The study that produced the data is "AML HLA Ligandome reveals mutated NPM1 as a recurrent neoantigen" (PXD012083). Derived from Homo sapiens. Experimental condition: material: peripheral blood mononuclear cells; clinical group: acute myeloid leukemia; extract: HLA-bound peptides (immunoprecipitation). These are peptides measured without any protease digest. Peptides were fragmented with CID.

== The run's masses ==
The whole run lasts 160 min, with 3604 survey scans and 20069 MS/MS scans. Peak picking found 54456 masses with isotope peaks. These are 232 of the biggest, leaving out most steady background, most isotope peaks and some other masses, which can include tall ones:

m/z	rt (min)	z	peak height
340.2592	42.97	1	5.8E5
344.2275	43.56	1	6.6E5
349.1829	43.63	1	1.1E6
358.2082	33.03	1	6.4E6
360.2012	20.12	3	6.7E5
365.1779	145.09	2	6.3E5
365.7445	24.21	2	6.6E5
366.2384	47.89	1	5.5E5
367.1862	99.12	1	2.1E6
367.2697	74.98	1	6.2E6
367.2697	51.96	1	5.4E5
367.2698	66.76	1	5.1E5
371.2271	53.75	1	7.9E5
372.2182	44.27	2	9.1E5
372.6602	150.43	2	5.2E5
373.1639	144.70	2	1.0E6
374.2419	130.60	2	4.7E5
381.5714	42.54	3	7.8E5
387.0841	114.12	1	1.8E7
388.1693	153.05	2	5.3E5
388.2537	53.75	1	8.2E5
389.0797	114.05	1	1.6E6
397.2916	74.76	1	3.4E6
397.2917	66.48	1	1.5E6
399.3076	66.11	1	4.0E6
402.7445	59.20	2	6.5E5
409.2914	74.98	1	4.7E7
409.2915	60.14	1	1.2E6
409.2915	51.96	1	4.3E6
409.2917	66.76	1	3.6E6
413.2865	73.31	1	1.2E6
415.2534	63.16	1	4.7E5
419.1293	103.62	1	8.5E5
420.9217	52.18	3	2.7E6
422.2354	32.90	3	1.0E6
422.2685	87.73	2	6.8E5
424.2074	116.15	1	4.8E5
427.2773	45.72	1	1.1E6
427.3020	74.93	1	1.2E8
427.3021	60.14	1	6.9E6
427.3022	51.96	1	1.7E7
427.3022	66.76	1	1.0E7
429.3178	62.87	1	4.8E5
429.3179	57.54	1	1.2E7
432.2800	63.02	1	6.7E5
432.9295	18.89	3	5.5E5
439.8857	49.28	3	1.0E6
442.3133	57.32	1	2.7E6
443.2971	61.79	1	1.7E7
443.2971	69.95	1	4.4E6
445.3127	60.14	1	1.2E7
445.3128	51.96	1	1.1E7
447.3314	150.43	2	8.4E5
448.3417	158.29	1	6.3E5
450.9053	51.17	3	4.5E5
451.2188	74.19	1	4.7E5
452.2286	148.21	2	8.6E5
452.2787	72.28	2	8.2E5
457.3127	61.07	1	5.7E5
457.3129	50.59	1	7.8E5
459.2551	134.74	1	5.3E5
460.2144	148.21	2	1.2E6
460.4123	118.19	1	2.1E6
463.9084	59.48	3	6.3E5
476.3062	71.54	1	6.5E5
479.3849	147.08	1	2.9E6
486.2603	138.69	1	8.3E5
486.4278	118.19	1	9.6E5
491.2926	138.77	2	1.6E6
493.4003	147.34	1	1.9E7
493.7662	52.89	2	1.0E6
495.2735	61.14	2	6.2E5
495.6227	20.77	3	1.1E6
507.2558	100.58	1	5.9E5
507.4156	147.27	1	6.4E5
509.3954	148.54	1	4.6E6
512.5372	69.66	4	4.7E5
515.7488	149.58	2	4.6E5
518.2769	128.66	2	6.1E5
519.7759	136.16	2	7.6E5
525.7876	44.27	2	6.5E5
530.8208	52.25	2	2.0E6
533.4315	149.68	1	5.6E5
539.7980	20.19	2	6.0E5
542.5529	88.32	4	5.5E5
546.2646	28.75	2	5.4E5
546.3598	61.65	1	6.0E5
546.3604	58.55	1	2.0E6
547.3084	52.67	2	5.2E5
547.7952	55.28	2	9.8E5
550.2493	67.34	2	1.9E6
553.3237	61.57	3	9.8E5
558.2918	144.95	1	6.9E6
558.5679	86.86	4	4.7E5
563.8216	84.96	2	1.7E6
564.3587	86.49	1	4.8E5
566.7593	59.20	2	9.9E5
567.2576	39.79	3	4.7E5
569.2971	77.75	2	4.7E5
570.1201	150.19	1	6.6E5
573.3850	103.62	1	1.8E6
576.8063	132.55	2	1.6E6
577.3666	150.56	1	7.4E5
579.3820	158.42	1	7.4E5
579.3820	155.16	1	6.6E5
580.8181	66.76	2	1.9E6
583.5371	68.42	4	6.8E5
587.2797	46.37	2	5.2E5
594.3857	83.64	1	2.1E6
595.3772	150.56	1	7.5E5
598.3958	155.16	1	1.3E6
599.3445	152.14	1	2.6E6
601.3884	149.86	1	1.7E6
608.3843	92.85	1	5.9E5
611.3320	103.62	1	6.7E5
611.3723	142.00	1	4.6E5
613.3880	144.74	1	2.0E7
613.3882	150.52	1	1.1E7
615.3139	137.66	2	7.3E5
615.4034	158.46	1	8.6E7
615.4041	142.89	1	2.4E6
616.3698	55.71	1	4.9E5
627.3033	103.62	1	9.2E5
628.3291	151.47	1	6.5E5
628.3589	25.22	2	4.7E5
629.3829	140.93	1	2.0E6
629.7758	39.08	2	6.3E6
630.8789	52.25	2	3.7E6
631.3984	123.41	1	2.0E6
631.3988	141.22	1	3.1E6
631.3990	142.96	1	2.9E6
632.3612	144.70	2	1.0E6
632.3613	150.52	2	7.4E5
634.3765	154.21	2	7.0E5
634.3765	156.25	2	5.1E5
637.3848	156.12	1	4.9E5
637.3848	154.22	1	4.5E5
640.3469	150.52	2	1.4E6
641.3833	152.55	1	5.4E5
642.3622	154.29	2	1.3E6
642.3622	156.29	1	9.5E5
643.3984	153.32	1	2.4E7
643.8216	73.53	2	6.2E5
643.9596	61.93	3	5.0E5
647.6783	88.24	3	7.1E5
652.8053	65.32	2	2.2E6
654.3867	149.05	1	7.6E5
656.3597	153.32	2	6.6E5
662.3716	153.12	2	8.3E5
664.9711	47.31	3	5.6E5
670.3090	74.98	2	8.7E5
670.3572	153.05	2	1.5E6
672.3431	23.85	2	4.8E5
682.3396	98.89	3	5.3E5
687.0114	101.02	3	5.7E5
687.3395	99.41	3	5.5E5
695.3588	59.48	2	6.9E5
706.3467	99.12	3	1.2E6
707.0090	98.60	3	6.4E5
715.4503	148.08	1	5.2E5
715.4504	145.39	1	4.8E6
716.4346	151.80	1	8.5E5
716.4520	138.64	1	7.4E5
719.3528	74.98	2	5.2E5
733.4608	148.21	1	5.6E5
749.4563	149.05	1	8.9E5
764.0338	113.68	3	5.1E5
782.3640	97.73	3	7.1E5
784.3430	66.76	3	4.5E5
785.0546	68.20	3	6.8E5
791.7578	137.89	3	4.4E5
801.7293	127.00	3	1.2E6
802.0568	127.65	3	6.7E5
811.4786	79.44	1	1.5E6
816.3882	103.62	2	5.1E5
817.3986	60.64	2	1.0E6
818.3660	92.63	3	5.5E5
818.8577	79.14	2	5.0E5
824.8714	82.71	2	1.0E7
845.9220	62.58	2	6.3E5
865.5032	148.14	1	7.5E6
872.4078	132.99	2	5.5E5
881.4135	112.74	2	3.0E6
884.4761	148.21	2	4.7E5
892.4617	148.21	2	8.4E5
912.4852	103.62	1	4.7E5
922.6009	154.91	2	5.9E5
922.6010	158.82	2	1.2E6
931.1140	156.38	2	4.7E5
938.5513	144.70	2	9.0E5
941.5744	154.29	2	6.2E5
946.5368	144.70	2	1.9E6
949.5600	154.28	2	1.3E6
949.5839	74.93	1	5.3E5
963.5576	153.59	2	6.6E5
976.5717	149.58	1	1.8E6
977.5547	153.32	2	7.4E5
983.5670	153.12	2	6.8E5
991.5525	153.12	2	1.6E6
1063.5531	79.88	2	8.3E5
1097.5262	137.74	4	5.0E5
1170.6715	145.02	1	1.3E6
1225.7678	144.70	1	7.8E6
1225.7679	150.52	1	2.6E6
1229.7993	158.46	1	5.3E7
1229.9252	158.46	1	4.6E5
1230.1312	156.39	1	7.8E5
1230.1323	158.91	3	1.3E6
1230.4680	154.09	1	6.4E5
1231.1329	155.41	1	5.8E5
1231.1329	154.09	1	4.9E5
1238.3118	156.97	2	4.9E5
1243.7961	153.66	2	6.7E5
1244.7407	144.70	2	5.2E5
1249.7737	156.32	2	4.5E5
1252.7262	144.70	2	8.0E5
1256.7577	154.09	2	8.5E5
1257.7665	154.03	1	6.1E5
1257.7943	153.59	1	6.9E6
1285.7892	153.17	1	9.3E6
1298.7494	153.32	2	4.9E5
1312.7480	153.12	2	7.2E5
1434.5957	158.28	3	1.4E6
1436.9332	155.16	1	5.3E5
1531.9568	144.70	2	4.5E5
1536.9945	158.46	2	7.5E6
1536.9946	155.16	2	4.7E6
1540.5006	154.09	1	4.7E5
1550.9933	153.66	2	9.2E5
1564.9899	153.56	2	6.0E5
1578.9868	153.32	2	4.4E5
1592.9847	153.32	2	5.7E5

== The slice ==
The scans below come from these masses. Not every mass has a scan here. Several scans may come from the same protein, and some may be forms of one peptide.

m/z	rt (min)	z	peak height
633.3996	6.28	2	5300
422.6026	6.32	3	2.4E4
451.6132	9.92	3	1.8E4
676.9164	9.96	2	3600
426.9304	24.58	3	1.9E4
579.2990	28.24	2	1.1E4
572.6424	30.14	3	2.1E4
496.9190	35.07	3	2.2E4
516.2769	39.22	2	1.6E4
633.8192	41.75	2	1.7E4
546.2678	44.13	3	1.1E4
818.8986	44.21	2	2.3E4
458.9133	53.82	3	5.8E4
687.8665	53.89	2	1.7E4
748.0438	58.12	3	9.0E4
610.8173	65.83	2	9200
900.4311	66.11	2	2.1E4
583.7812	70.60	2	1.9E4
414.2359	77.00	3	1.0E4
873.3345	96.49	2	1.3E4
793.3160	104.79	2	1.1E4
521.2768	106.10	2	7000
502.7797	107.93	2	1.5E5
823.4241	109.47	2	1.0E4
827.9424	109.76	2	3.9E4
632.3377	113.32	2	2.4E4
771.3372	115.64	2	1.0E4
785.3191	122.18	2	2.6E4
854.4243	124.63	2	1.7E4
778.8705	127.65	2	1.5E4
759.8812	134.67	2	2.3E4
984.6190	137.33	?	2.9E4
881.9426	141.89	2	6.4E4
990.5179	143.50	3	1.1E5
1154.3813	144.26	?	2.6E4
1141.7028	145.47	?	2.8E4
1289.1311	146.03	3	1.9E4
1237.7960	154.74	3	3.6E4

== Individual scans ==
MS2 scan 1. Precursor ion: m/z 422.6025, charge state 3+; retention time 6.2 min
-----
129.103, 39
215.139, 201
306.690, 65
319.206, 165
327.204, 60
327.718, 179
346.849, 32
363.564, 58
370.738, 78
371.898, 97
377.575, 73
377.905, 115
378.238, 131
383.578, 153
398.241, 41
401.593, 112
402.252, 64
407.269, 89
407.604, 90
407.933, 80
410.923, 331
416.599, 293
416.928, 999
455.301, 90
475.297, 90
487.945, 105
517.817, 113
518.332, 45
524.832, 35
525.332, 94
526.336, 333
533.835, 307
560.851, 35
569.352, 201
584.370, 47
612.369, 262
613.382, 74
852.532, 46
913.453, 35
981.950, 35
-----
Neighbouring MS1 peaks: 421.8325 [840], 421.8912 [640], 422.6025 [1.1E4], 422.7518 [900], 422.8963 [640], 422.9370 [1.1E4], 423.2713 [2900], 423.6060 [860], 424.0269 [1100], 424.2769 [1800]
Ion assignments:
- 215.14: y2
- 306.69: y6 2+
- 319.21: b6-NH3 2+
- 327.20: internal PTK
- 327.72: b6 2+
- 370.74: y7 2+
- 398.24: b4
- 416.60: prec-H2O 3+
- 416.93: prec-NH3 3+
- 455.30: internal PTKK
- 517.82: b10-NH3 2+
- 524.83: y10-H2O 2+
- 526.34: b5
- 533.84: y10 2+
- 569.35: y11 2+
- 612.37: y6
Leading candidate: KAPTKKPKATPV (firm)
From: Histone H1.0 (H1-0, P07305)

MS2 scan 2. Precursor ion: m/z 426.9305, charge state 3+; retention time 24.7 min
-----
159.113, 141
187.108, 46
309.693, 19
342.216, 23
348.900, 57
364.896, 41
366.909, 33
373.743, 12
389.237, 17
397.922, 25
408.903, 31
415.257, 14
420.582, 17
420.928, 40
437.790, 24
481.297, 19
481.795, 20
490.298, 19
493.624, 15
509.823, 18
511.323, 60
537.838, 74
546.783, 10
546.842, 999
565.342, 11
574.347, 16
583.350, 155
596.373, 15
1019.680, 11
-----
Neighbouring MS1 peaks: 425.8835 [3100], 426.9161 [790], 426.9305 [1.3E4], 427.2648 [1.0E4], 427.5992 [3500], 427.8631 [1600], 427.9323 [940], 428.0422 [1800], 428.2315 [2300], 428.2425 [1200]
Ion assignments:
- 159.11: a2
- 187.11: b2
- 309.69: y5 2+
- 364.90: y9 3+
- 373.74: y6 2+
- 389.24: y3
- 397.92: y10 3+
- 420.93: prec-H2O 3+
- 437.79: y7 2+
- 509.82: b9 2+
- 511.32: y8 2+
- 537.84: y9-H2O 2+
- 546.84: y9 2+
- 565.34: b10-H2O 2+
- 574.35: b10 2+
- 596.37: y10 2+
Leading candidate: SVAFKKTKKEI (firm)
From: Histone H1.0 (H1-0, P07305)

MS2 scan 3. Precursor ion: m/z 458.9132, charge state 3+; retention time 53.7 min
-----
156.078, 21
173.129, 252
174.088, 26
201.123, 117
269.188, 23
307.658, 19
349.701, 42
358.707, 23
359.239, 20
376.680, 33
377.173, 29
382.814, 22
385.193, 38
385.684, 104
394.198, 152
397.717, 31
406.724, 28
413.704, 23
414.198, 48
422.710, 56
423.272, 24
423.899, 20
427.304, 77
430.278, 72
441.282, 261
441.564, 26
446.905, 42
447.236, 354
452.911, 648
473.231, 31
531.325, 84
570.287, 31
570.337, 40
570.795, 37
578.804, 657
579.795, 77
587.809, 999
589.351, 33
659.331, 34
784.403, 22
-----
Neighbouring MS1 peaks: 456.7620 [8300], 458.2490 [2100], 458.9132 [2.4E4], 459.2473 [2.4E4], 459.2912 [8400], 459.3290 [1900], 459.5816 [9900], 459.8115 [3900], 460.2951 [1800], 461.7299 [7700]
Ion assignments:
- 173.13: a2
- 201.12: b2
- 349.70: y7-H2O 2+
- 358.71: y7 2+
- 359.24: y3
- 385.19: b7-H2O 2+
- 385.68: b7-NH3 2+
- 394.20: b7 2+
- 406.72: y8-H2O 2+
- 413.70: b8-H2O 2+
- 414.20: b8-NH3 2+
- 422.71: b8 2+
- 430.28: y4
- 452.91: prec-H2O 3+
- 473.23: b9 2+
- 531.33: y5
- 570.34: y6-H2O
- 578.80: y11-H2O 2+
- 587.81: y11 2+
- 659.33: b6
Leading candidate: SLGRMNQGTARLA (firm)
From: Matrin-3 (MATR3, P43243)

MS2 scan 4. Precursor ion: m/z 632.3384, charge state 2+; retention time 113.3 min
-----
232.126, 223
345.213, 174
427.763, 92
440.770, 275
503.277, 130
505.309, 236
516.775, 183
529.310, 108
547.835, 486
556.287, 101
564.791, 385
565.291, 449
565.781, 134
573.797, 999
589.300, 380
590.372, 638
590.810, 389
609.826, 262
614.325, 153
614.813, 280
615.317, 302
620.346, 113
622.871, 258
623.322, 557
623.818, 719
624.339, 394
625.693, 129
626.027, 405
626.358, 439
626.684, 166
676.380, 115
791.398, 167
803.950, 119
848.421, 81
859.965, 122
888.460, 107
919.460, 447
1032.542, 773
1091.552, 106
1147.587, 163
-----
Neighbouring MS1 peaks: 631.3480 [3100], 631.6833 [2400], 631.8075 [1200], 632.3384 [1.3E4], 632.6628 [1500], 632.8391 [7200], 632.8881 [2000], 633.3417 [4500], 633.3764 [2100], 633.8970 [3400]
Ion assignments:
- 232.13: y2
- 345.21: y3
- 516.78: b10 2+
- 529.31: b5
- 564.79: b11-H2O 2+
- 565.29: b11-NH3 2+
- 573.80: b11 2+
- 623.32: prec-H2O 2+
- 623.82: prec-NH3 2+
- 676.38: b6
- 791.40: b7
- 848.42: b8
- 919.46: b9
- 1032.54: b10
Leading candidate: TASLRFDGALNV (firm)
From: Tubulin alpha-1B chain (TUBA1B, P68363) (or a close relative)

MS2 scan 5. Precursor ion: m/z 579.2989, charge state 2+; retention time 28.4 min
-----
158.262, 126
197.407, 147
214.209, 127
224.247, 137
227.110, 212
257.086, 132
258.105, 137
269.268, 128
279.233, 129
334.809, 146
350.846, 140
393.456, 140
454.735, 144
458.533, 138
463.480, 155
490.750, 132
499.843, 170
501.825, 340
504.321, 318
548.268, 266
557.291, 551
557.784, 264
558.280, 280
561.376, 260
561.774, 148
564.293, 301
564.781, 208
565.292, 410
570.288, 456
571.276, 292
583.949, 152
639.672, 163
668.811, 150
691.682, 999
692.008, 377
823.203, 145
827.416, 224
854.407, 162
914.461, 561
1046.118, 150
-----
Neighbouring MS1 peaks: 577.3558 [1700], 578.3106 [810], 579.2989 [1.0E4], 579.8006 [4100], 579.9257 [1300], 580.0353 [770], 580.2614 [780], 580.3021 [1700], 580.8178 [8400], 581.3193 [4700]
Ion assignments: no assignments
Leading candidate: unidentified

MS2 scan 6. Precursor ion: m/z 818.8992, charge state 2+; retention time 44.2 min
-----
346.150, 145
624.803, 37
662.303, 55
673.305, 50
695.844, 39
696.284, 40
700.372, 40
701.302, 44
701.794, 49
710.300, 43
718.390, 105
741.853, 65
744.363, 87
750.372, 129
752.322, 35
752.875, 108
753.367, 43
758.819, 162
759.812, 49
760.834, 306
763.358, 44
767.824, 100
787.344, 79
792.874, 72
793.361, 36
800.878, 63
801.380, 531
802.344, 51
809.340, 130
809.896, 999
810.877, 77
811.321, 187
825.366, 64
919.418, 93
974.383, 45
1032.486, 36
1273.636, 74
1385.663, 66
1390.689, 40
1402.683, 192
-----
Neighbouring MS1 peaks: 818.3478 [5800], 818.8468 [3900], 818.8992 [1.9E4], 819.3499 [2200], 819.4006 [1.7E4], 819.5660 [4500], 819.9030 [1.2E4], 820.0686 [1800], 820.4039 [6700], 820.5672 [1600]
Ion assignments:
- 346.15: b3-H2O
- 624.80: b11 2+
- 695.84: b13 2+
- 700.37: b6-H2O
- 718.39: b6
- 741.85: y14-NH3 2+
- 744.36: b14-NH3 2+
- 750.37: y14 2+
- 752.88: b14 2+
- 809.90: prec-H2O 2+
- 919.42: y9
- 1032.49: y10
- 1273.64: y12
- 1385.66: y13-NH3
- 1390.69: b13
- 1402.68: y13
Leading candidate: HPEQLITGKEDAANN (firm)
From: Tubulin alpha-1B chain (TUBA1B, P68363) (or a close relative)

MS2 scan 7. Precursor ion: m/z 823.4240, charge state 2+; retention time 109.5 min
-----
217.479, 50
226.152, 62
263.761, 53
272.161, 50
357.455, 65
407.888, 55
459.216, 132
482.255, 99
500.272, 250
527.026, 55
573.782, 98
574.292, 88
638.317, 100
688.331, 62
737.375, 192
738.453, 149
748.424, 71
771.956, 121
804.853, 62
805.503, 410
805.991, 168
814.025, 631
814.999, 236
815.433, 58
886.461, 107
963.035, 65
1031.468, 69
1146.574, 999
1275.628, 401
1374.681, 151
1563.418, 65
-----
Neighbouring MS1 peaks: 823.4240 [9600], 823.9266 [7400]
Ion assignments:
- 272.16: b3
- 459.22: y4
- 482.26: b5-H2O
- 500.27: b5
- 573.78: y10 2+
- 638.32: y11 2+
- 737.38: y13 2+
- 886.46: y8
- 1146.57: y10
- 1275.63: y11
- 1374.68: y12
Leading candidate: TAVVEPYNSILTTHT (good)
From: Tubulin alpha-1B chain (TUBA1B, P68363) (or a close relative)

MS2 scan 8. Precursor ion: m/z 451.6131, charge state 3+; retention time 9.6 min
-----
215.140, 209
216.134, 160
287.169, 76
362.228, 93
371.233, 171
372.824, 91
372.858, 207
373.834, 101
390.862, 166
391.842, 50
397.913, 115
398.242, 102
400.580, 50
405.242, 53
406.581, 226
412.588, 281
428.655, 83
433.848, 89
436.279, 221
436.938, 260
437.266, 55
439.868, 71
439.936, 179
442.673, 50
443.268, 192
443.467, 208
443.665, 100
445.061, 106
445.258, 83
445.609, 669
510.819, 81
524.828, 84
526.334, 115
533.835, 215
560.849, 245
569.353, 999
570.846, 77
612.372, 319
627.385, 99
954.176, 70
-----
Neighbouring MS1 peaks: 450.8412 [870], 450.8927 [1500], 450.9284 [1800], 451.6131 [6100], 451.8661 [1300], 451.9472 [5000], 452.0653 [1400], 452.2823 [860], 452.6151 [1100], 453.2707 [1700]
Relative to scan 1, the neutral mass is about 87.03 Da heavier. Recurring here: scan 1's y2, y6, y10 2+ and y11 2+. Moved by the same mass, divided by the ion's charge: scan 1's b6 2+ to 371.23 (b7 2+ here).
Ion assignments:
- 215.14: y2
- 216.13: b2
- 287.17: b3
- 362.23: b7-H2O 2+
- 371.23: b7 2+
- 398.24: internal KAPT
- 445.61: prec-H2O 3+
- 510.82: b10-NH3 2+
- 524.83: y10-H2O 2+
- 533.84: y10 2+
- 560.85: b11-H2O 2+
- 569.35: y11 2+
- 612.37: y6
Leading candidate: SKAPTKKPKATPV (good)
From: Histone H1.0 (H1-0, P07305)

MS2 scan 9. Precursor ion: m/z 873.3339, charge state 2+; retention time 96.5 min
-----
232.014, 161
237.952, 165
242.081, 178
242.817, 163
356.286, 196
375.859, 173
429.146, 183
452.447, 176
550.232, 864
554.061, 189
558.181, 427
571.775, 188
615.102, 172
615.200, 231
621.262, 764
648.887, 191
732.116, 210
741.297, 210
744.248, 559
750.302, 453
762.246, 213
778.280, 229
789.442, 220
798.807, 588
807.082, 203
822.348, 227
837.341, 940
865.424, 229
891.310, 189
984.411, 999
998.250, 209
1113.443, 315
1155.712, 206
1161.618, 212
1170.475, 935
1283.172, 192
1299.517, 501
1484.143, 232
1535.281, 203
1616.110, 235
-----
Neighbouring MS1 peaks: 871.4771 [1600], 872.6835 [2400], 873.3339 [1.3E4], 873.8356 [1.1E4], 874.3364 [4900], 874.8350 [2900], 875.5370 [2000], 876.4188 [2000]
Ion assignments:
- 429.15: b4-H2O
- 550.23: y4
- 558.18: b5-H2O
- 615.20: b6-H2O
- 621.26: y5
- 741.30: b13 2+
- 744.25: b7-H2O
- 750.30: y6
- 798.81: b14 2+
- 837.34: y7
- 891.31: b8-H2O
- 984.41: y8
- 1113.44: y9
- 1170.48: y10
- 1299.52: y11
Leading candidate: EGMEEGEFSEAREDM (firm)
From: Tubulin alpha-1B chain (TUBA1B, P68363) (or a close relative)

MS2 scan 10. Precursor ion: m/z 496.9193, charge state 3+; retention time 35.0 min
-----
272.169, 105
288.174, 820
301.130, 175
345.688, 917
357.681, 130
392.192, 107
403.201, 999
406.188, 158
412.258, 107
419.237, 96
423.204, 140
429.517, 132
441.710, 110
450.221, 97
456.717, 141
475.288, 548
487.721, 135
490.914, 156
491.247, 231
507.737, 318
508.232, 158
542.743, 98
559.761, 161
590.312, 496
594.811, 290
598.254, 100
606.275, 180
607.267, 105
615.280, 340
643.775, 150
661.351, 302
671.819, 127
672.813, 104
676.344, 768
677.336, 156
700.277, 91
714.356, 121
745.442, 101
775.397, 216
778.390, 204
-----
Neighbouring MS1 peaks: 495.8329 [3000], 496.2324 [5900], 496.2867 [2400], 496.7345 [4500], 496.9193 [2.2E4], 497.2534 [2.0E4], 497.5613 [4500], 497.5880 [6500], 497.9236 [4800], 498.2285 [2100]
Ion assignments:
- 301.13: b2
- 357.68: b6 2+
- 406.19: b7-NH3 2+
- 441.71: b8-NH3 2+
- 450.22: b8 2+
- 475.29: y4
- 490.91: prec-H2O 3+
- 491.25: prec-NH3 3+
- 507.74: b9 2+
- 542.74: b10-NH3 2+
- 590.31: y5
- 594.81: y11 2+
- 606.28: b11-H2O 2+
- 615.28: b11 2+
- 661.35: y6
- 671.82: b12 2+
- 676.34: y12 2+
- 714.36: b6
- 775.40: y7
Leading candidate: HYKVGENADSQIK (firm)
From: Histone H1.0 (H1-0, P07305)

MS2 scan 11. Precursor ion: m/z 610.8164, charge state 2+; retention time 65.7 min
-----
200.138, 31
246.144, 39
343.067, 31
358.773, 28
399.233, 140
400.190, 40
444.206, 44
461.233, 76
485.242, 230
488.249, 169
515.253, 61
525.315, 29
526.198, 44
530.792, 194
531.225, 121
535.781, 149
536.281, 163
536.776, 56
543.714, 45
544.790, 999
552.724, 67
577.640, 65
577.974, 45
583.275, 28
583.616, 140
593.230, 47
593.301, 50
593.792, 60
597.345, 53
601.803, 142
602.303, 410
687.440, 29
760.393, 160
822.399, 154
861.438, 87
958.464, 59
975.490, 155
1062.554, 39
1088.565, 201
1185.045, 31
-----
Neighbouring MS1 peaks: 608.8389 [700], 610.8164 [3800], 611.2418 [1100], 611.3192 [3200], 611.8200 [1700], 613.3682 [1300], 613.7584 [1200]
Ion assignments:
- 246.14: y2
- 399.23: b3
- 444.21: y4-NH3
- 461.23: y4
- 488.25: b8 2+
- 535.78: b9-H2O 2+
- 536.28: b9-NH3 2+
- 544.79: b9 2+
- 597.35: b5
- 601.80: prec-H2O 2+
- 602.30: prec-NH3 2+
- 760.39: b6
- 822.40: y7
- 861.44: b7
- 958.46: b8-NH3
- 975.49: b8
- 1088.57: b9
Leading candidate: IERPTYTNLN (firm)
From: Tubulin alpha-1B chain (TUBA1B, P68363) (or a close relative)

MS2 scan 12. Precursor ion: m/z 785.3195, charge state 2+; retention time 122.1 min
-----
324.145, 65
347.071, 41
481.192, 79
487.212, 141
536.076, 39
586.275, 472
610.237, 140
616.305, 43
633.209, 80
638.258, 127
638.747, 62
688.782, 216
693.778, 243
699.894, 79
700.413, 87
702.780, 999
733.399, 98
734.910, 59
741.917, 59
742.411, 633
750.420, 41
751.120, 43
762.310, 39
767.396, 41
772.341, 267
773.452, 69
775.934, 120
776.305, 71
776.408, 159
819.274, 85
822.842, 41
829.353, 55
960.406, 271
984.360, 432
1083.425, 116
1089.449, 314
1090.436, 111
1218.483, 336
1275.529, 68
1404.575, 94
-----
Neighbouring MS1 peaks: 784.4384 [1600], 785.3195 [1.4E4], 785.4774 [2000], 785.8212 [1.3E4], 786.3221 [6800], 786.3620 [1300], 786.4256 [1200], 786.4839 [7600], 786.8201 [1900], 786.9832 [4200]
Ion assignments:
- 324.15: b2
- 481.19: y4
- 487.21: b3
- 586.28: b4
- 610.24: y5
- 638.26: b11 2+
- 693.78: b12-H2O 2+
- 702.78: b12 2+
- 772.34: b6
- 776.31: prec-H2O 2+
- 829.35: b7
- 960.41: b8
- 984.36: y9
- 1083.43: y10
- 1089.45: b9
- 1218.48: b10
- 1275.53: b11
- 1404.58: b12
Leading candidate: HWYVGEGMEEGEF (firm)
From: Tubulin alpha-1B chain (TUBA1B, P68363) (or a close relative)

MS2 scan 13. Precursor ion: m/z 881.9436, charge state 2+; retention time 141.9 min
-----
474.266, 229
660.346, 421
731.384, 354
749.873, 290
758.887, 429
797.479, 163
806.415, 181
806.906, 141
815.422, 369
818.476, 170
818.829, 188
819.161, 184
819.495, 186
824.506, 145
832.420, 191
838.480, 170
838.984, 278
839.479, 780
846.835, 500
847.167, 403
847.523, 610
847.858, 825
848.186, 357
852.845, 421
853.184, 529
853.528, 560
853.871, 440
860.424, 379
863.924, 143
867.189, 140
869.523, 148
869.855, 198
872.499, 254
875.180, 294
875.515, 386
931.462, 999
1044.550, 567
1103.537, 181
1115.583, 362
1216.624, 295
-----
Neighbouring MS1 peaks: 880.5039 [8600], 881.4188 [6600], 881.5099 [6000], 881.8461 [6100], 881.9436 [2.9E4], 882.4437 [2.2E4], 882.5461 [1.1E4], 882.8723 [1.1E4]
Ion assignments:
- 474.27: y4
- 660.35: y5
- 731.38: y6
- 749.87: b14-H2O 2+
- 758.89: b14 2+
- 806.42: b15-H2O 2+
- 806.91: b15-NH3 2+
- 815.42: b15 2+
- 832.42: b8
- 860.42: y7
- 931.46: y8
- 1044.55: y9
- 1103.54: b11
- 1115.58: y10
- 1216.62: y11
Leading candidate: MLSNTTAIAEAWARLD (firm)
From: Tubulin alpha-1B chain (TUBA1B, P68363) (or a close relative)

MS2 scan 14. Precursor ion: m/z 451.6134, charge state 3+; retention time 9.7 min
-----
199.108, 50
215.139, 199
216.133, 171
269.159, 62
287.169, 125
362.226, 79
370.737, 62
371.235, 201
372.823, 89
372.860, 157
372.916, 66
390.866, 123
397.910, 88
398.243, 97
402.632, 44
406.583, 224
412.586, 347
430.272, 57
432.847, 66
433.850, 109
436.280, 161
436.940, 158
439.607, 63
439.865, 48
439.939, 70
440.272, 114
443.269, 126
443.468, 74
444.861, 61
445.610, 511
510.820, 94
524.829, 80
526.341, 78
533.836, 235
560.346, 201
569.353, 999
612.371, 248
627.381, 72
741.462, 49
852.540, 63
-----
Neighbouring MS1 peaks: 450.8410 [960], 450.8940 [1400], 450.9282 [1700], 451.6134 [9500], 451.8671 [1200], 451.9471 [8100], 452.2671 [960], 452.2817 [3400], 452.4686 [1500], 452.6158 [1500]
The same precursor as scan 8 and at about the same time. The peaks in common include that scan's b2, b3, b7 2+, y2, y6, y10 2+ and y11 2+.
Ion assignments:
- 199.11: b2-NH3
- 215.14: y2
- 216.13: b2
- 269.16: b3-H2O
- 287.17: b3
- 362.23: b7-H2O 2+
- 370.74: y7 2+
- 371.24: b7 2+
- 398.24: internal KAPT
- 445.61: prec-H2O 3+
- 524.83: y10-H2O 2+
- 533.84: y10 2+
- 560.35: y11-H2O 2+
- 569.35: y11 2+
- 612.37: y6
- 741.46: b7
Leading candidate: SKAPTKKPKATPV (good)
From: Histone H1.0 (H1-0, P07305)

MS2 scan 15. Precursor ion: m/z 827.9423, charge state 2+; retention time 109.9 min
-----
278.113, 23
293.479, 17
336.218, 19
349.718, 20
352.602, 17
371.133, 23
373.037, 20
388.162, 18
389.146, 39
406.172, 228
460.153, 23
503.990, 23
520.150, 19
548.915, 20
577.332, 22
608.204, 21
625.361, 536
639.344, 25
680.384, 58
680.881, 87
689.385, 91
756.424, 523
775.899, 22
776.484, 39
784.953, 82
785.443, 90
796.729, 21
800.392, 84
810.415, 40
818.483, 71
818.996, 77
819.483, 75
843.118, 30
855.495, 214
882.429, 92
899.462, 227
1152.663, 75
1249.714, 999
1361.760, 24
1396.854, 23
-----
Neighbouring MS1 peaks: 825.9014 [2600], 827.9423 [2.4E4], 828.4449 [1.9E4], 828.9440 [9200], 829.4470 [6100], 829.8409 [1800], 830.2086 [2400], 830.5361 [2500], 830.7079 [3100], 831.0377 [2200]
Ion assignments:
- 278.11: b2
- 388.16: b3-H2O
- 389.15: b3-NH3
- 406.17: b3
- 625.36: y13 2+
- 680.38: y14-H2O 2+
- 680.88: y14-NH3 2+
- 689.39: y14 2+
- 756.42: y8
- 800.39: b7
- 855.50: y9
- 882.43: b8-NH3
- 899.46: b8
- 1152.66: y12
- 1249.71: y13
Leading candidate: NYQPPTVVPGGDLAKV (good)
From: Tubulin alpha-1B chain (TUBA1B, P68363) (or a close relative)

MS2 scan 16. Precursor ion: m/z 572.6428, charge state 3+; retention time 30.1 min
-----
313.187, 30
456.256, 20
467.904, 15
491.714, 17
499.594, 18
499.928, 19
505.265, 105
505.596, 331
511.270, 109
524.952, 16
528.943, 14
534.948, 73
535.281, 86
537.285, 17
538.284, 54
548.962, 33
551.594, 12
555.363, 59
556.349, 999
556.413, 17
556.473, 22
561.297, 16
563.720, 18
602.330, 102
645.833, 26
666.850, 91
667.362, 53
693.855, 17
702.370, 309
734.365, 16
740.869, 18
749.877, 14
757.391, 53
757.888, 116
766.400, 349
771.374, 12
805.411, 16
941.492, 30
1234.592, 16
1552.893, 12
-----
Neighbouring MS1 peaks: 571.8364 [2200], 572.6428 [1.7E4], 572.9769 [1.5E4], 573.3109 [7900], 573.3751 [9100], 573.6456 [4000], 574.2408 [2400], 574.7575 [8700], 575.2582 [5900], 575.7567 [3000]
Ion assignments:
- 313.19: b3
- 456.26: b8 2+
- 511.27: y14 3+
- 538.28: y10 2+
- 548.96: y15 3+
- 602.33: y11 2+
- 666.85: y12 2+
- 693.86: y13-NH3 2+
- 702.37: y13 2+
- 757.39: y14-H2O 2+
- 757.89: y14-NH3 2+
- 766.40: y14 2+
- 805.41: y8
Leading candidate: AIQAEKNRAGSSRQSI (good)
From: Histone H1.0 (H1-0, P07305)

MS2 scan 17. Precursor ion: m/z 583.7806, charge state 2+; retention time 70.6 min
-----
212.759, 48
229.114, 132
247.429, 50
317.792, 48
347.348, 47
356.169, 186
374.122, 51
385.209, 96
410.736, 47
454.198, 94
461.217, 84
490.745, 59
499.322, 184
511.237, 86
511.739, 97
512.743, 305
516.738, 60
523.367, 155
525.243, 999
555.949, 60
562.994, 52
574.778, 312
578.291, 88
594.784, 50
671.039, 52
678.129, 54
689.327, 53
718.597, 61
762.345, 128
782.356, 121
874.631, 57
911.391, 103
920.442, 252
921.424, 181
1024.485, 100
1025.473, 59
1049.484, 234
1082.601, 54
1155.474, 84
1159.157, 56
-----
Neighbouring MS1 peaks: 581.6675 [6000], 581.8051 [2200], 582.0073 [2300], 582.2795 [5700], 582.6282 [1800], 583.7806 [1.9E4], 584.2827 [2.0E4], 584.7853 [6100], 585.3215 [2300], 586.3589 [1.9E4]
Ion assignments:
- 229.11: y2-H2O
- 385.21: b4
- 512.74: y8 2+
- 516.74: b9-NH3 2+
- 525.24: b9 2+
- 574.78: prec-H2O 2+
- 782.36: y6
- 911.39: y7
- 920.44: b8
- 1024.49: y8
- 1049.48: b9
Leading candidate: AALEKDYEEV (firm)
From: Tubulin alpha-1B chain (TUBA1B, P68363) (or a close relative)

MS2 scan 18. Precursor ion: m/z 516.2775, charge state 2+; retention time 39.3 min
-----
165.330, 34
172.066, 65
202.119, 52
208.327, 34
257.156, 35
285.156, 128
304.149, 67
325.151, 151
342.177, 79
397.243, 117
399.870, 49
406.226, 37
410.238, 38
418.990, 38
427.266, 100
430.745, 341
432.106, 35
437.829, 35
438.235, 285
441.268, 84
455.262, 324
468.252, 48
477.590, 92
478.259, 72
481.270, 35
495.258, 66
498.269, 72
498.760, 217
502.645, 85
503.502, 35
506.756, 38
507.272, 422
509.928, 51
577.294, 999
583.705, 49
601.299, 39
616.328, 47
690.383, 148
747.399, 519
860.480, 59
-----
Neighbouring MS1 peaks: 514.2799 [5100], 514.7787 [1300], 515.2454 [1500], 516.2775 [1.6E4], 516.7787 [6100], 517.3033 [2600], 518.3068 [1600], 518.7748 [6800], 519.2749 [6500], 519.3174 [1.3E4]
Ion assignments:
- 285.16: b3
- 325.15: b4-NH3
- 342.18: b4
- 406.23: y4
- 427.27: a5
- 430.75: y9 2+
- 438.24: b5-NH3
- 455.26: b5
- 495.26: b6-NH3
- 507.27: prec-H2O 2+
- 577.29: y6
- 690.38: y7
- 747.40: y8
- 860.48: y9
Leading candidate: GNLGIGNGTTK (firm)
From: Phosphatidylinositol-binding clathrin assembly protein (PICALM, Q13492)

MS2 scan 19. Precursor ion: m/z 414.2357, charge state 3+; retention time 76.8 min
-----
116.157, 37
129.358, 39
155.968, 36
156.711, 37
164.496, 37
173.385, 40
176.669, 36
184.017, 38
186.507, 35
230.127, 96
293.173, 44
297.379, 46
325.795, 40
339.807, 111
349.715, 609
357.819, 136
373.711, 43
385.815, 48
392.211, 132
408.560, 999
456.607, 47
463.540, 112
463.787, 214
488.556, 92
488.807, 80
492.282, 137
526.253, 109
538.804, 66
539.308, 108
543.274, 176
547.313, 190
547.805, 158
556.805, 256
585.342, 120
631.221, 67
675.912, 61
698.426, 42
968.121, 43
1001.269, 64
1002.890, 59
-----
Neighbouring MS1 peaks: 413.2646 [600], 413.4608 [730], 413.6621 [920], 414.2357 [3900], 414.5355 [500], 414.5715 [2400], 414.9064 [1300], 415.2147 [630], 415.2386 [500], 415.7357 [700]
Ion assignments:
- 293.17: y4 2+
- 349.72: y5 2+
- 408.56: prec-NH3 3+
- 492.28: y8 2+
- 526.25: b5-NH3
- 543.27: b5
- 547.81: y9-H2O 2+
- 556.81: y9 2+
- 585.34: y4
- 698.43: y5
Leading candidate: KEGLDIYKKF (good)
From: Phosphatidylinositol-binding clathrin assembly protein (PICALM, Q13492)

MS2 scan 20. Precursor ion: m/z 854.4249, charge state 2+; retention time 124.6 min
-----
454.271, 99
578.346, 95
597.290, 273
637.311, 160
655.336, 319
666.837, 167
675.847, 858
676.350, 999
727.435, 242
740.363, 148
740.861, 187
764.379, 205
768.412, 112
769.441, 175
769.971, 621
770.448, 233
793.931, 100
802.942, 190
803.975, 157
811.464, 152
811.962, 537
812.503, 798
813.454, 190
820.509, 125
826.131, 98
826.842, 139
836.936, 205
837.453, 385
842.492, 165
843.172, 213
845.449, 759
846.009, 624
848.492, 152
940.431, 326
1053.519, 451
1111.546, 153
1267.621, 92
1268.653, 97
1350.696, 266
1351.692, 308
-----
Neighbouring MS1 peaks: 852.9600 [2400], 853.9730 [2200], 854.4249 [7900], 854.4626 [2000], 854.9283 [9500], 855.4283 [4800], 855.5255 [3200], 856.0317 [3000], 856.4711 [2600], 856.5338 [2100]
Ion assignments:
- 597.29: y5
- 637.31: b6-H2O
- 655.34: b6
- 666.84: y12-H2O 2+
- 675.85: y12 2+
- 676.35: b12-NH3 2+
- 740.36: y13 2+
- 740.86: y13 2+ 13C
- 768.41: b7
- 940.43: y8
- 1053.52: y9
- 1111.55: b10
- 1350.70: y12
- 1351.69: b12-NH3
Leading candidate: DLEPTVIDEVRTGTY (good)
From: Tubulin alpha-1B chain (TUBA1B, P68363) (or a close relative)

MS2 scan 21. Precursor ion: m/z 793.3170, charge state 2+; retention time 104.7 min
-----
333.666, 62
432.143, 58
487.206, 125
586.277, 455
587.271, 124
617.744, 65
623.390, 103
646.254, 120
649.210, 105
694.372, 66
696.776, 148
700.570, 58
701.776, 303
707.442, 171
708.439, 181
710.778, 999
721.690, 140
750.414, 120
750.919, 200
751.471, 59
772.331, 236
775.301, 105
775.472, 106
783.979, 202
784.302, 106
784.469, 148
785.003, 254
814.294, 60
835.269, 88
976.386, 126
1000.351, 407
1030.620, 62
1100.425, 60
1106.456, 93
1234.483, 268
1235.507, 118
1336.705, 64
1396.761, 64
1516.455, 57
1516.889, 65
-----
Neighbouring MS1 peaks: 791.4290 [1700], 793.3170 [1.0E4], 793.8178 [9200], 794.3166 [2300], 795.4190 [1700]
Relative to scan 12, the neutral mass is about 16.00 Da heavier. Shared peaks include that scan's b3, b4 and b6. Shifted by that mass, divided by the ion's charge: scan 12's b8 to 976.39, b10 to 1234.48, b11 2+ to 646.25, b12 2+ to 710.78, y9 to 1000.35.
Ion assignments:
- 487.21: b3
- 586.28: b4
- 617.74: b10 2+
- 646.25: b11 2+
- 701.78: b12-H2O 2+
- 710.78: b12 2+
- 772.33: b6
- 784.30: prec-H2O 2+
- 814.29: y7
- 976.39: b8
- 1000.35: y9
- 1234.48: b10
Leading candidate: HWYVGEGM[+15.9949]EEGEF (firm)
From: Tubulin alpha-1B chain (TUBA1B, P68363) (or a close relative)

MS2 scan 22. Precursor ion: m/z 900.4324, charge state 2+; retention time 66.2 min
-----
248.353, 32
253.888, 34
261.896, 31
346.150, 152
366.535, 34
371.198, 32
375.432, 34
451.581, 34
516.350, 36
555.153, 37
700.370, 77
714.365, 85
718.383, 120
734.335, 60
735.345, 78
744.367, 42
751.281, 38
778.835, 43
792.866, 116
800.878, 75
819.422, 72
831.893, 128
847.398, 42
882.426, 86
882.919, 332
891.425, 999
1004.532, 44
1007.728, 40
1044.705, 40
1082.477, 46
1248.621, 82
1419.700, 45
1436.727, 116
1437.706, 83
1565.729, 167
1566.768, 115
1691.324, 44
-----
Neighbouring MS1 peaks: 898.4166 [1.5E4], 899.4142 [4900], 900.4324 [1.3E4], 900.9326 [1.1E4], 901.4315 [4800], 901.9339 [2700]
Against scan 6, this peptide measures about 163.07 Da heavier. Recurring here: scan 6's b6. Moved by the same mass, divided by the ion's charge: scan 6's y9 to 1082.48 (y10 here), y12 to 1436.73 (y13 here), y13 to 1565.73 (y14 here), y14 2+ to 831.89 (y15 2+ here).
Ion assignments:
- 346.15: b3-H2O
- 700.37: b6-H2O
- 718.38: b6
- 744.37: b14-NH3 2+
- 800.88: b15-H2O 2+
- 819.42: b7
- 831.89: y15 2+
- 891.43: prec-H2O 2+
- 1004.53: b9
- 1082.48: y10
- 1248.62: b11
- 1419.70: y13-NH3
- 1436.73: y13
- 1565.73: y14
Leading candidate: HPEQLITGKEDAANNY (good)
From: Tubulin alpha-1B chain (TUBA1B, P68363) (or a close relative)

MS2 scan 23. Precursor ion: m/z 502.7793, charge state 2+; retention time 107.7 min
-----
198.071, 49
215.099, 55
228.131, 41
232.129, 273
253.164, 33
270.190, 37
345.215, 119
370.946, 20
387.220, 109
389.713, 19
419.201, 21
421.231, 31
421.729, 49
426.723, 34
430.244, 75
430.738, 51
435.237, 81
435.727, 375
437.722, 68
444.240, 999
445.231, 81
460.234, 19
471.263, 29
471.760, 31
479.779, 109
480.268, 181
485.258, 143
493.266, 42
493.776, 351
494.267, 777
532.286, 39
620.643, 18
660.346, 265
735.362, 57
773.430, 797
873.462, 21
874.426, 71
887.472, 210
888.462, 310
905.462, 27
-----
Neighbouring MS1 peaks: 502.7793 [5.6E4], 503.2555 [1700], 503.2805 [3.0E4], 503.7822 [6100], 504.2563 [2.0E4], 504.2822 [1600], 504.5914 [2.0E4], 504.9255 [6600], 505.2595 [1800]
Against scan 4, this peptide measures about 259.12 Da lighter. Shared peaks include that scan's y2 and y3. Shifted by that mass, divided by the ion's charge: scan 4's b5 to 270.19 (b2 here), b7 to 532.29 (b4 here), b9 to 660.35 (b6 here), b10 to 773.43 (b7 here), b10 2+ to 387.22 (b7 2+ here).
Ion assignments:
- 215.10: y2-NH3
- 232.13: y2
- 253.16: b2-NH3
- 270.19: b2
- 345.22: y3
- 387.22: b7 2+
- 419.20: internal RFD
- 435.24: b8-H2O 2+
- 435.73: b8-NH3 2+
- 437.72: y8-NH3 2+
- 444.24: b8 2+
- 493.78: prec-H2O 2+
- 494.27: prec-NH3 2+
- 532.29: b4
- 660.35: b6
- 735.36: y7
- 773.43: b7
- 873.46: y8-H2O
- 887.47: b8
Leading candidate: LRFDGALNV (firm)
From: Tubulin alpha-1B chain (TUBA1B, P68363) (or a close relative)

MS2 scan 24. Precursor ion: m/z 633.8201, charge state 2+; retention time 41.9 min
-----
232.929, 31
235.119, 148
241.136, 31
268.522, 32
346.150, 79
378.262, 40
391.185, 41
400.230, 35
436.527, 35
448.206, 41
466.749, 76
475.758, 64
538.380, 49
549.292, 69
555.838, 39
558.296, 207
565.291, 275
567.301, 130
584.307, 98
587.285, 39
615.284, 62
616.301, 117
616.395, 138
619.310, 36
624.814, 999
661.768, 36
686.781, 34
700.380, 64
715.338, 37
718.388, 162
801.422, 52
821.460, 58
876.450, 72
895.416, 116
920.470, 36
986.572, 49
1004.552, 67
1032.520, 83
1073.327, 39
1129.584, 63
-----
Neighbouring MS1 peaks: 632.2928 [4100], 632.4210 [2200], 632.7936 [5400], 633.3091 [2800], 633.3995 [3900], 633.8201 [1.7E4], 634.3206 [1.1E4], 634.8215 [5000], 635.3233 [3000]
Compared with scan 6, this peptide measures about 370.16 Da lighter. The peaks in common include that scan's b6. Shifted by that mass, divided by the ion's charge: that scan's y13 to 1032.52 (y9 here), y14 2+ to 565.29 (y10 2+ here).
Ion assignments:
- 235.12: b2
- 346.15: b3-H2O
- 391.19: y3
- 448.21: y4
- 558.30: b10-H2O 2+
- 565.29: y10 2+
- 567.30: b10 2+
- 624.81: prec-H2O 2+
- 700.38: b6-H2O
- 718.39: b6
- 801.42: b7-H2O
- 876.45: b8
- 1004.55: b9
- 1032.52: y9
Leading candidate: HPEQLITGKED (firm)
From: Tubulin alpha-1B chain (TUBA1B, P68363) (or a close relative)

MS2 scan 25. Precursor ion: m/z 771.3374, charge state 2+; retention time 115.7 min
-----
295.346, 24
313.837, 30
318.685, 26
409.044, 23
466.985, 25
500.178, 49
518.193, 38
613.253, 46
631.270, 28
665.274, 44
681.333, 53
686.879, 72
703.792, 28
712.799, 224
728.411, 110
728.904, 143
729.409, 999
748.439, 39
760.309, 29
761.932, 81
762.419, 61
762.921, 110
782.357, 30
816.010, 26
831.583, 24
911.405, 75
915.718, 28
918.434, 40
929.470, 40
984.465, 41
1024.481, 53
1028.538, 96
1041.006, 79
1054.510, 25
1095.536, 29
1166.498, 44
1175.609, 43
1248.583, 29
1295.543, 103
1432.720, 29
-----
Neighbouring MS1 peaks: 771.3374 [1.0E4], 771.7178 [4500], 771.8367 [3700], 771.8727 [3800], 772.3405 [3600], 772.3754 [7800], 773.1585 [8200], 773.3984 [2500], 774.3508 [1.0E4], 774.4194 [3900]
Relative to scan 17, the neutral mass is about 375.11 Da heavier. The peaks in common include that scan's y6, y7 and y8. Shifted by that mass, divided by the ion's charge: that scan's b4 to 760.31 (b7 here), b8 to 1295.54 (b11 here), b9 2+ to 712.80 (b12 2+ here).
Ion assignments:
- 500.18: b5-H2O
- 518.19: b5
- 631.27: b6
- 703.79: b12-H2O 2+
- 712.80: b12 2+
- 760.31: b7
- 782.36: y6
- 911.41: y7
- 1024.48: y8
- 1095.54: y9
- 1166.50: b10
- 1295.54: b11
Leading candidate: EDMAALEKDYEEV (firm)
From: Tubulin alpha-1B chain (TUBA1B, P68363) (or a close relative)

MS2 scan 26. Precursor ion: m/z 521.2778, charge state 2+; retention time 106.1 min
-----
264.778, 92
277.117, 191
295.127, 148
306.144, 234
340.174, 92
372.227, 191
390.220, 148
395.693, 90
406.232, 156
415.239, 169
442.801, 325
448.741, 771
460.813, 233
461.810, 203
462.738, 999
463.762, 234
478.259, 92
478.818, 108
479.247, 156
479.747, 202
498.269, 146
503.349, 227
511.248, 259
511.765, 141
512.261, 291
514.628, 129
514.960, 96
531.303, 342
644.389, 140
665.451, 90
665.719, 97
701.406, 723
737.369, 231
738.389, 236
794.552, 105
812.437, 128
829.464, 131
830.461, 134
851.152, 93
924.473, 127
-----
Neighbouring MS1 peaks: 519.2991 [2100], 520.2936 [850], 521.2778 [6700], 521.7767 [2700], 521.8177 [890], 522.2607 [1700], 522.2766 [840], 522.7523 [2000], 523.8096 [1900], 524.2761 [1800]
Ion assignments:
- 415.24: y7 2+
- 462.74: b8 2+
- 463.76: y8 2+
- 511.25: b5
- 531.30: y4
- 644.39: y5
- 701.41: y6
- 738.39: b7
- 812.44: y7-NH3
- 829.46: y7
- 830.46: y7 13C
- 924.47: b8
Leading candidate: DPQGIRAWV (firm)
From: Lysozyme C (LYZ, P61626)

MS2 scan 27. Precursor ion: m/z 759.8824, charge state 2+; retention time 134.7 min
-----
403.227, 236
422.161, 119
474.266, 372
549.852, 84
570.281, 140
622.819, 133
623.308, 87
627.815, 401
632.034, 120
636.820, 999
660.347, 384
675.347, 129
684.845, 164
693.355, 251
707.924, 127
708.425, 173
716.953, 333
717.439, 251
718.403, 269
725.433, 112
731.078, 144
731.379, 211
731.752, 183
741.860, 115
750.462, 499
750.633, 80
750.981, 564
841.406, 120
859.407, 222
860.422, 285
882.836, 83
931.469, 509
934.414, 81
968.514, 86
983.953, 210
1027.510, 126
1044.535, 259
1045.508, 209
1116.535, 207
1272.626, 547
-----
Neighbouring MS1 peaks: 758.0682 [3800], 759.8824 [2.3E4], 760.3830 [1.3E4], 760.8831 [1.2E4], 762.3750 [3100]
Compared with scan 13, the neutral mass is about 244.12 Da lighter. Shared peaks include that scan's y4, y5, y6, y7, y8 and y9. Moved by the same mass, divided by the ion's charge: scan 13's b11 to 859.41 (b9 here), b14 2+ to 636.82 (b12 2+ here), b15 2+ to 693.36 (b13 2+ here).
Ion assignments:
- 403.23: y3
- 474.27: y4
- 570.28: b6-H2O
- 627.82: b12-H2O 2+
- 636.82: b12 2+
- 660.35: y5
- 684.85: b13-NH3 2+
- 693.36: b13 2+
- 731.38: y6
- 841.41: b9-H2O
- 859.41: b9
- 860.42: y7
- 931.47: y8
- 1027.51: y9-NH3
- 1044.54: y9
- 1045.51: b10
- 1116.54: b11
- 1272.63: b12
Leading candidate: SNTTAIAEAWARLD (firm)
From: Tubulin alpha-1B chain (TUBA1B, P68363) (or a close relative)

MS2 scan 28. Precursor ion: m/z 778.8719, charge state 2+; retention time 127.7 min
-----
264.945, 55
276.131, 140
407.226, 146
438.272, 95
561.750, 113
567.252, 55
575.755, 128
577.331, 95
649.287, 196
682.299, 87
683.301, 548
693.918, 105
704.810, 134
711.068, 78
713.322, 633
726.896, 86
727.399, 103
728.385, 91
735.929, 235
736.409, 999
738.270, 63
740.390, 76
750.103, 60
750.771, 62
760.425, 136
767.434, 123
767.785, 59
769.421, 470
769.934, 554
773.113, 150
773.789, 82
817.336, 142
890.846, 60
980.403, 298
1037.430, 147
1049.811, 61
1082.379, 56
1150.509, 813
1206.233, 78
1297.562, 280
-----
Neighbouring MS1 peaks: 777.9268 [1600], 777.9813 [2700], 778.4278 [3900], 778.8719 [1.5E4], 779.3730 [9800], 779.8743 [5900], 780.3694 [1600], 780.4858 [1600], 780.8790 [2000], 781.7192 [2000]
Ion assignments:
- 407.23: y3
- 567.25: b11-NH3 2+
- 575.76: b11 2+
- 577.33: y5
- 649.29: b12 2+
- 704.81: b13-NH3 2+
- 713.32: b13 2+
- 740.39: y6
- 817.34: b8
- 980.40: b9
- 1037.43: b10
- 1150.51: b11
- 1297.56: b12
Leading candidate: NAGDRSTDYGIFQI (good)
From: Lysozyme C (LYZ, P61626)

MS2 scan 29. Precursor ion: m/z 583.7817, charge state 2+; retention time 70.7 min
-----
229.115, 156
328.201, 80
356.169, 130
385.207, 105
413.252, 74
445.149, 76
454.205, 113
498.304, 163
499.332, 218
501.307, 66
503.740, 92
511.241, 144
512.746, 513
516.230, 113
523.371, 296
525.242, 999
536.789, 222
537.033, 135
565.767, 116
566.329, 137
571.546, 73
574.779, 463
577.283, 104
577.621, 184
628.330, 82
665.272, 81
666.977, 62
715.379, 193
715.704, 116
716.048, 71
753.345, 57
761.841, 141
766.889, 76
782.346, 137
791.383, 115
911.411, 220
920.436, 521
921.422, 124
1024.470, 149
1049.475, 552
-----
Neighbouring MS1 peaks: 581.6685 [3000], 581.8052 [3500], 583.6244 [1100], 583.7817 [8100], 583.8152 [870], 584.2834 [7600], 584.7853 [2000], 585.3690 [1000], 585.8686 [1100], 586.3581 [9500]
Same precursor as scan 17 and at about the same time. Shared peaks include scan 17's b4, b8, b9, b9 2+, y6, y7, y8 and y8 2+.
Ion assignments:
- 229.12: y2-H2O
- 385.21: b4
- 503.74: y8-H2O 2+
- 512.75: y8 2+
- 516.23: b9-H2O 2+
- 525.24: b9 2+
- 574.78: prec-H2O 2+
- 628.33: b6
- 782.35: y6
- 791.38: b7
- 911.41: y7
- 920.44: b8
- 1024.47: y8
- 1049.48: b9
Leading candidate: AALEKDYEEV (firm)
From: Tubulin alpha-1B chain (TUBA1B, P68363) (or a close relative)

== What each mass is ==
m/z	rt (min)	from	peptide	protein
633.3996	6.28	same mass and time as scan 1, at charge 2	KAPTKKPKATPV	H1-0
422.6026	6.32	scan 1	KAPTKKPKATPV	H1-0
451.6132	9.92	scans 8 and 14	SKAPTKKPKATPV	H1-0
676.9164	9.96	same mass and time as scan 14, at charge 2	SKAPTKKPKATPV	H1-0
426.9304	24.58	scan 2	SVAFKKTKKEI	H1-0
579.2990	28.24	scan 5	unlabelled	-
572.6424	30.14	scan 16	AIQAEKNRAGSSRQSI	H1-0
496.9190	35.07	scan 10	HYKVGENADSQIK	H1-0
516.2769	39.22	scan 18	GNLGIGNGTTK	PICALM
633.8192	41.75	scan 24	HPEQLITGKED	TUBA1B (or a close relative)
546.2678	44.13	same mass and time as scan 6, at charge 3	HPEQLITGKEDAANN	TUBA1B (or a close relative)
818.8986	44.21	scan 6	HPEQLITGKEDAANN	TUBA1B (or a close relative)
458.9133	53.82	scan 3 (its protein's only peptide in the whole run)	SLGRMNQGTARLA	MATR3 (rests on one peptide)
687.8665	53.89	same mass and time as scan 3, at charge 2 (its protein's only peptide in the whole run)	SLGRMNQGTARLA	MATR3 (rests on one peptide)
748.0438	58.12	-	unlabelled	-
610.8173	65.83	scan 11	IERPTYTNLN	TUBA1B (or a close relative)
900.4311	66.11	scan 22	HPEQLITGKEDAANNY	TUBA1B (or a close relative)
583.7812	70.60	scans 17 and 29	AALEKDYEEV	TUBA1B (or a close relative)
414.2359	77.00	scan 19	KEGLDIYKKF	PICALM
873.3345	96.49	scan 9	EGMEEGEFSEAREDM	TUBA1B (or a close relative)
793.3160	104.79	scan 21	HWYVGEGM[+15.9949]EEGEF	TUBA1B (or a close relative)
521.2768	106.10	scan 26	DPQGIRAWV	LYZ
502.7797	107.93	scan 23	LRFDGALNV	TUBA1B (or a close relative)
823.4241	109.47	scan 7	TAVVEPYNSILTTHT	TUBA1B (or a close relative)
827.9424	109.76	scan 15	NYQPPTVVPGGDLAKV	TUBA1B (or a close relative)
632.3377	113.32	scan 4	TASLRFDGALNV	TUBA1B (or a close relative)
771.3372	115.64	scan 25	EDMAALEKDYEEV	TUBA1B (or a close relative)
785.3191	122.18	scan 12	HWYVGEGMEEGEF	TUBA1B (or a close relative)
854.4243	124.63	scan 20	DLEPTVIDEVRTGTY	TUBA1B (or a close relative)
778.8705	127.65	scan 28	NAGDRSTDYGIFQI	LYZ
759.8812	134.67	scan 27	SNTTAIAEAWARLD	TUBA1B (or a close relative)
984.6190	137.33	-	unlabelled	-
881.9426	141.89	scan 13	MLSNTTAIAEAWARLD	TUBA1B (or a close relative)
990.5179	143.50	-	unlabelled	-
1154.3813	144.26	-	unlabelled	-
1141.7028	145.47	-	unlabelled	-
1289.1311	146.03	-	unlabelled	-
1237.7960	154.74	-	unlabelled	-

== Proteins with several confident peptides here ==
- Scans 1, 2, 8, 10, 14 and 16: 5 peptides of Histone H1.0 (H1-0, P07305). These scans cover residues 35-50, 57-69, 104-114 and 131-143 of its 194 residues.
- Scans 4, 6, 7, 9, 11, 12, 13, 15, 17, 20, 21, 22, 23, 24, 25, 27 and 29: 15 peptides of Tubulin alpha-1B chain (TUBA1B, P68363). These scans cover residues 69-83, 88-103, 179-193, 219-228, 239-250, 356-371, 377-392 and 406-435 of its 451 residues. Each could also come from a close relative.
- Scans 18 and 19: 2 peptides of Phosphatidylinositol-binding clathrin assembly protein (PICALM, Q13492). These scans cover residues 231-240 and 549-559 of its 652 residues.
- Scans 26 and 28: 2 peptides of Lysozyme C (LYZ, P61626). These scans cover residues 64-77 and 120-128 of its 148 residues.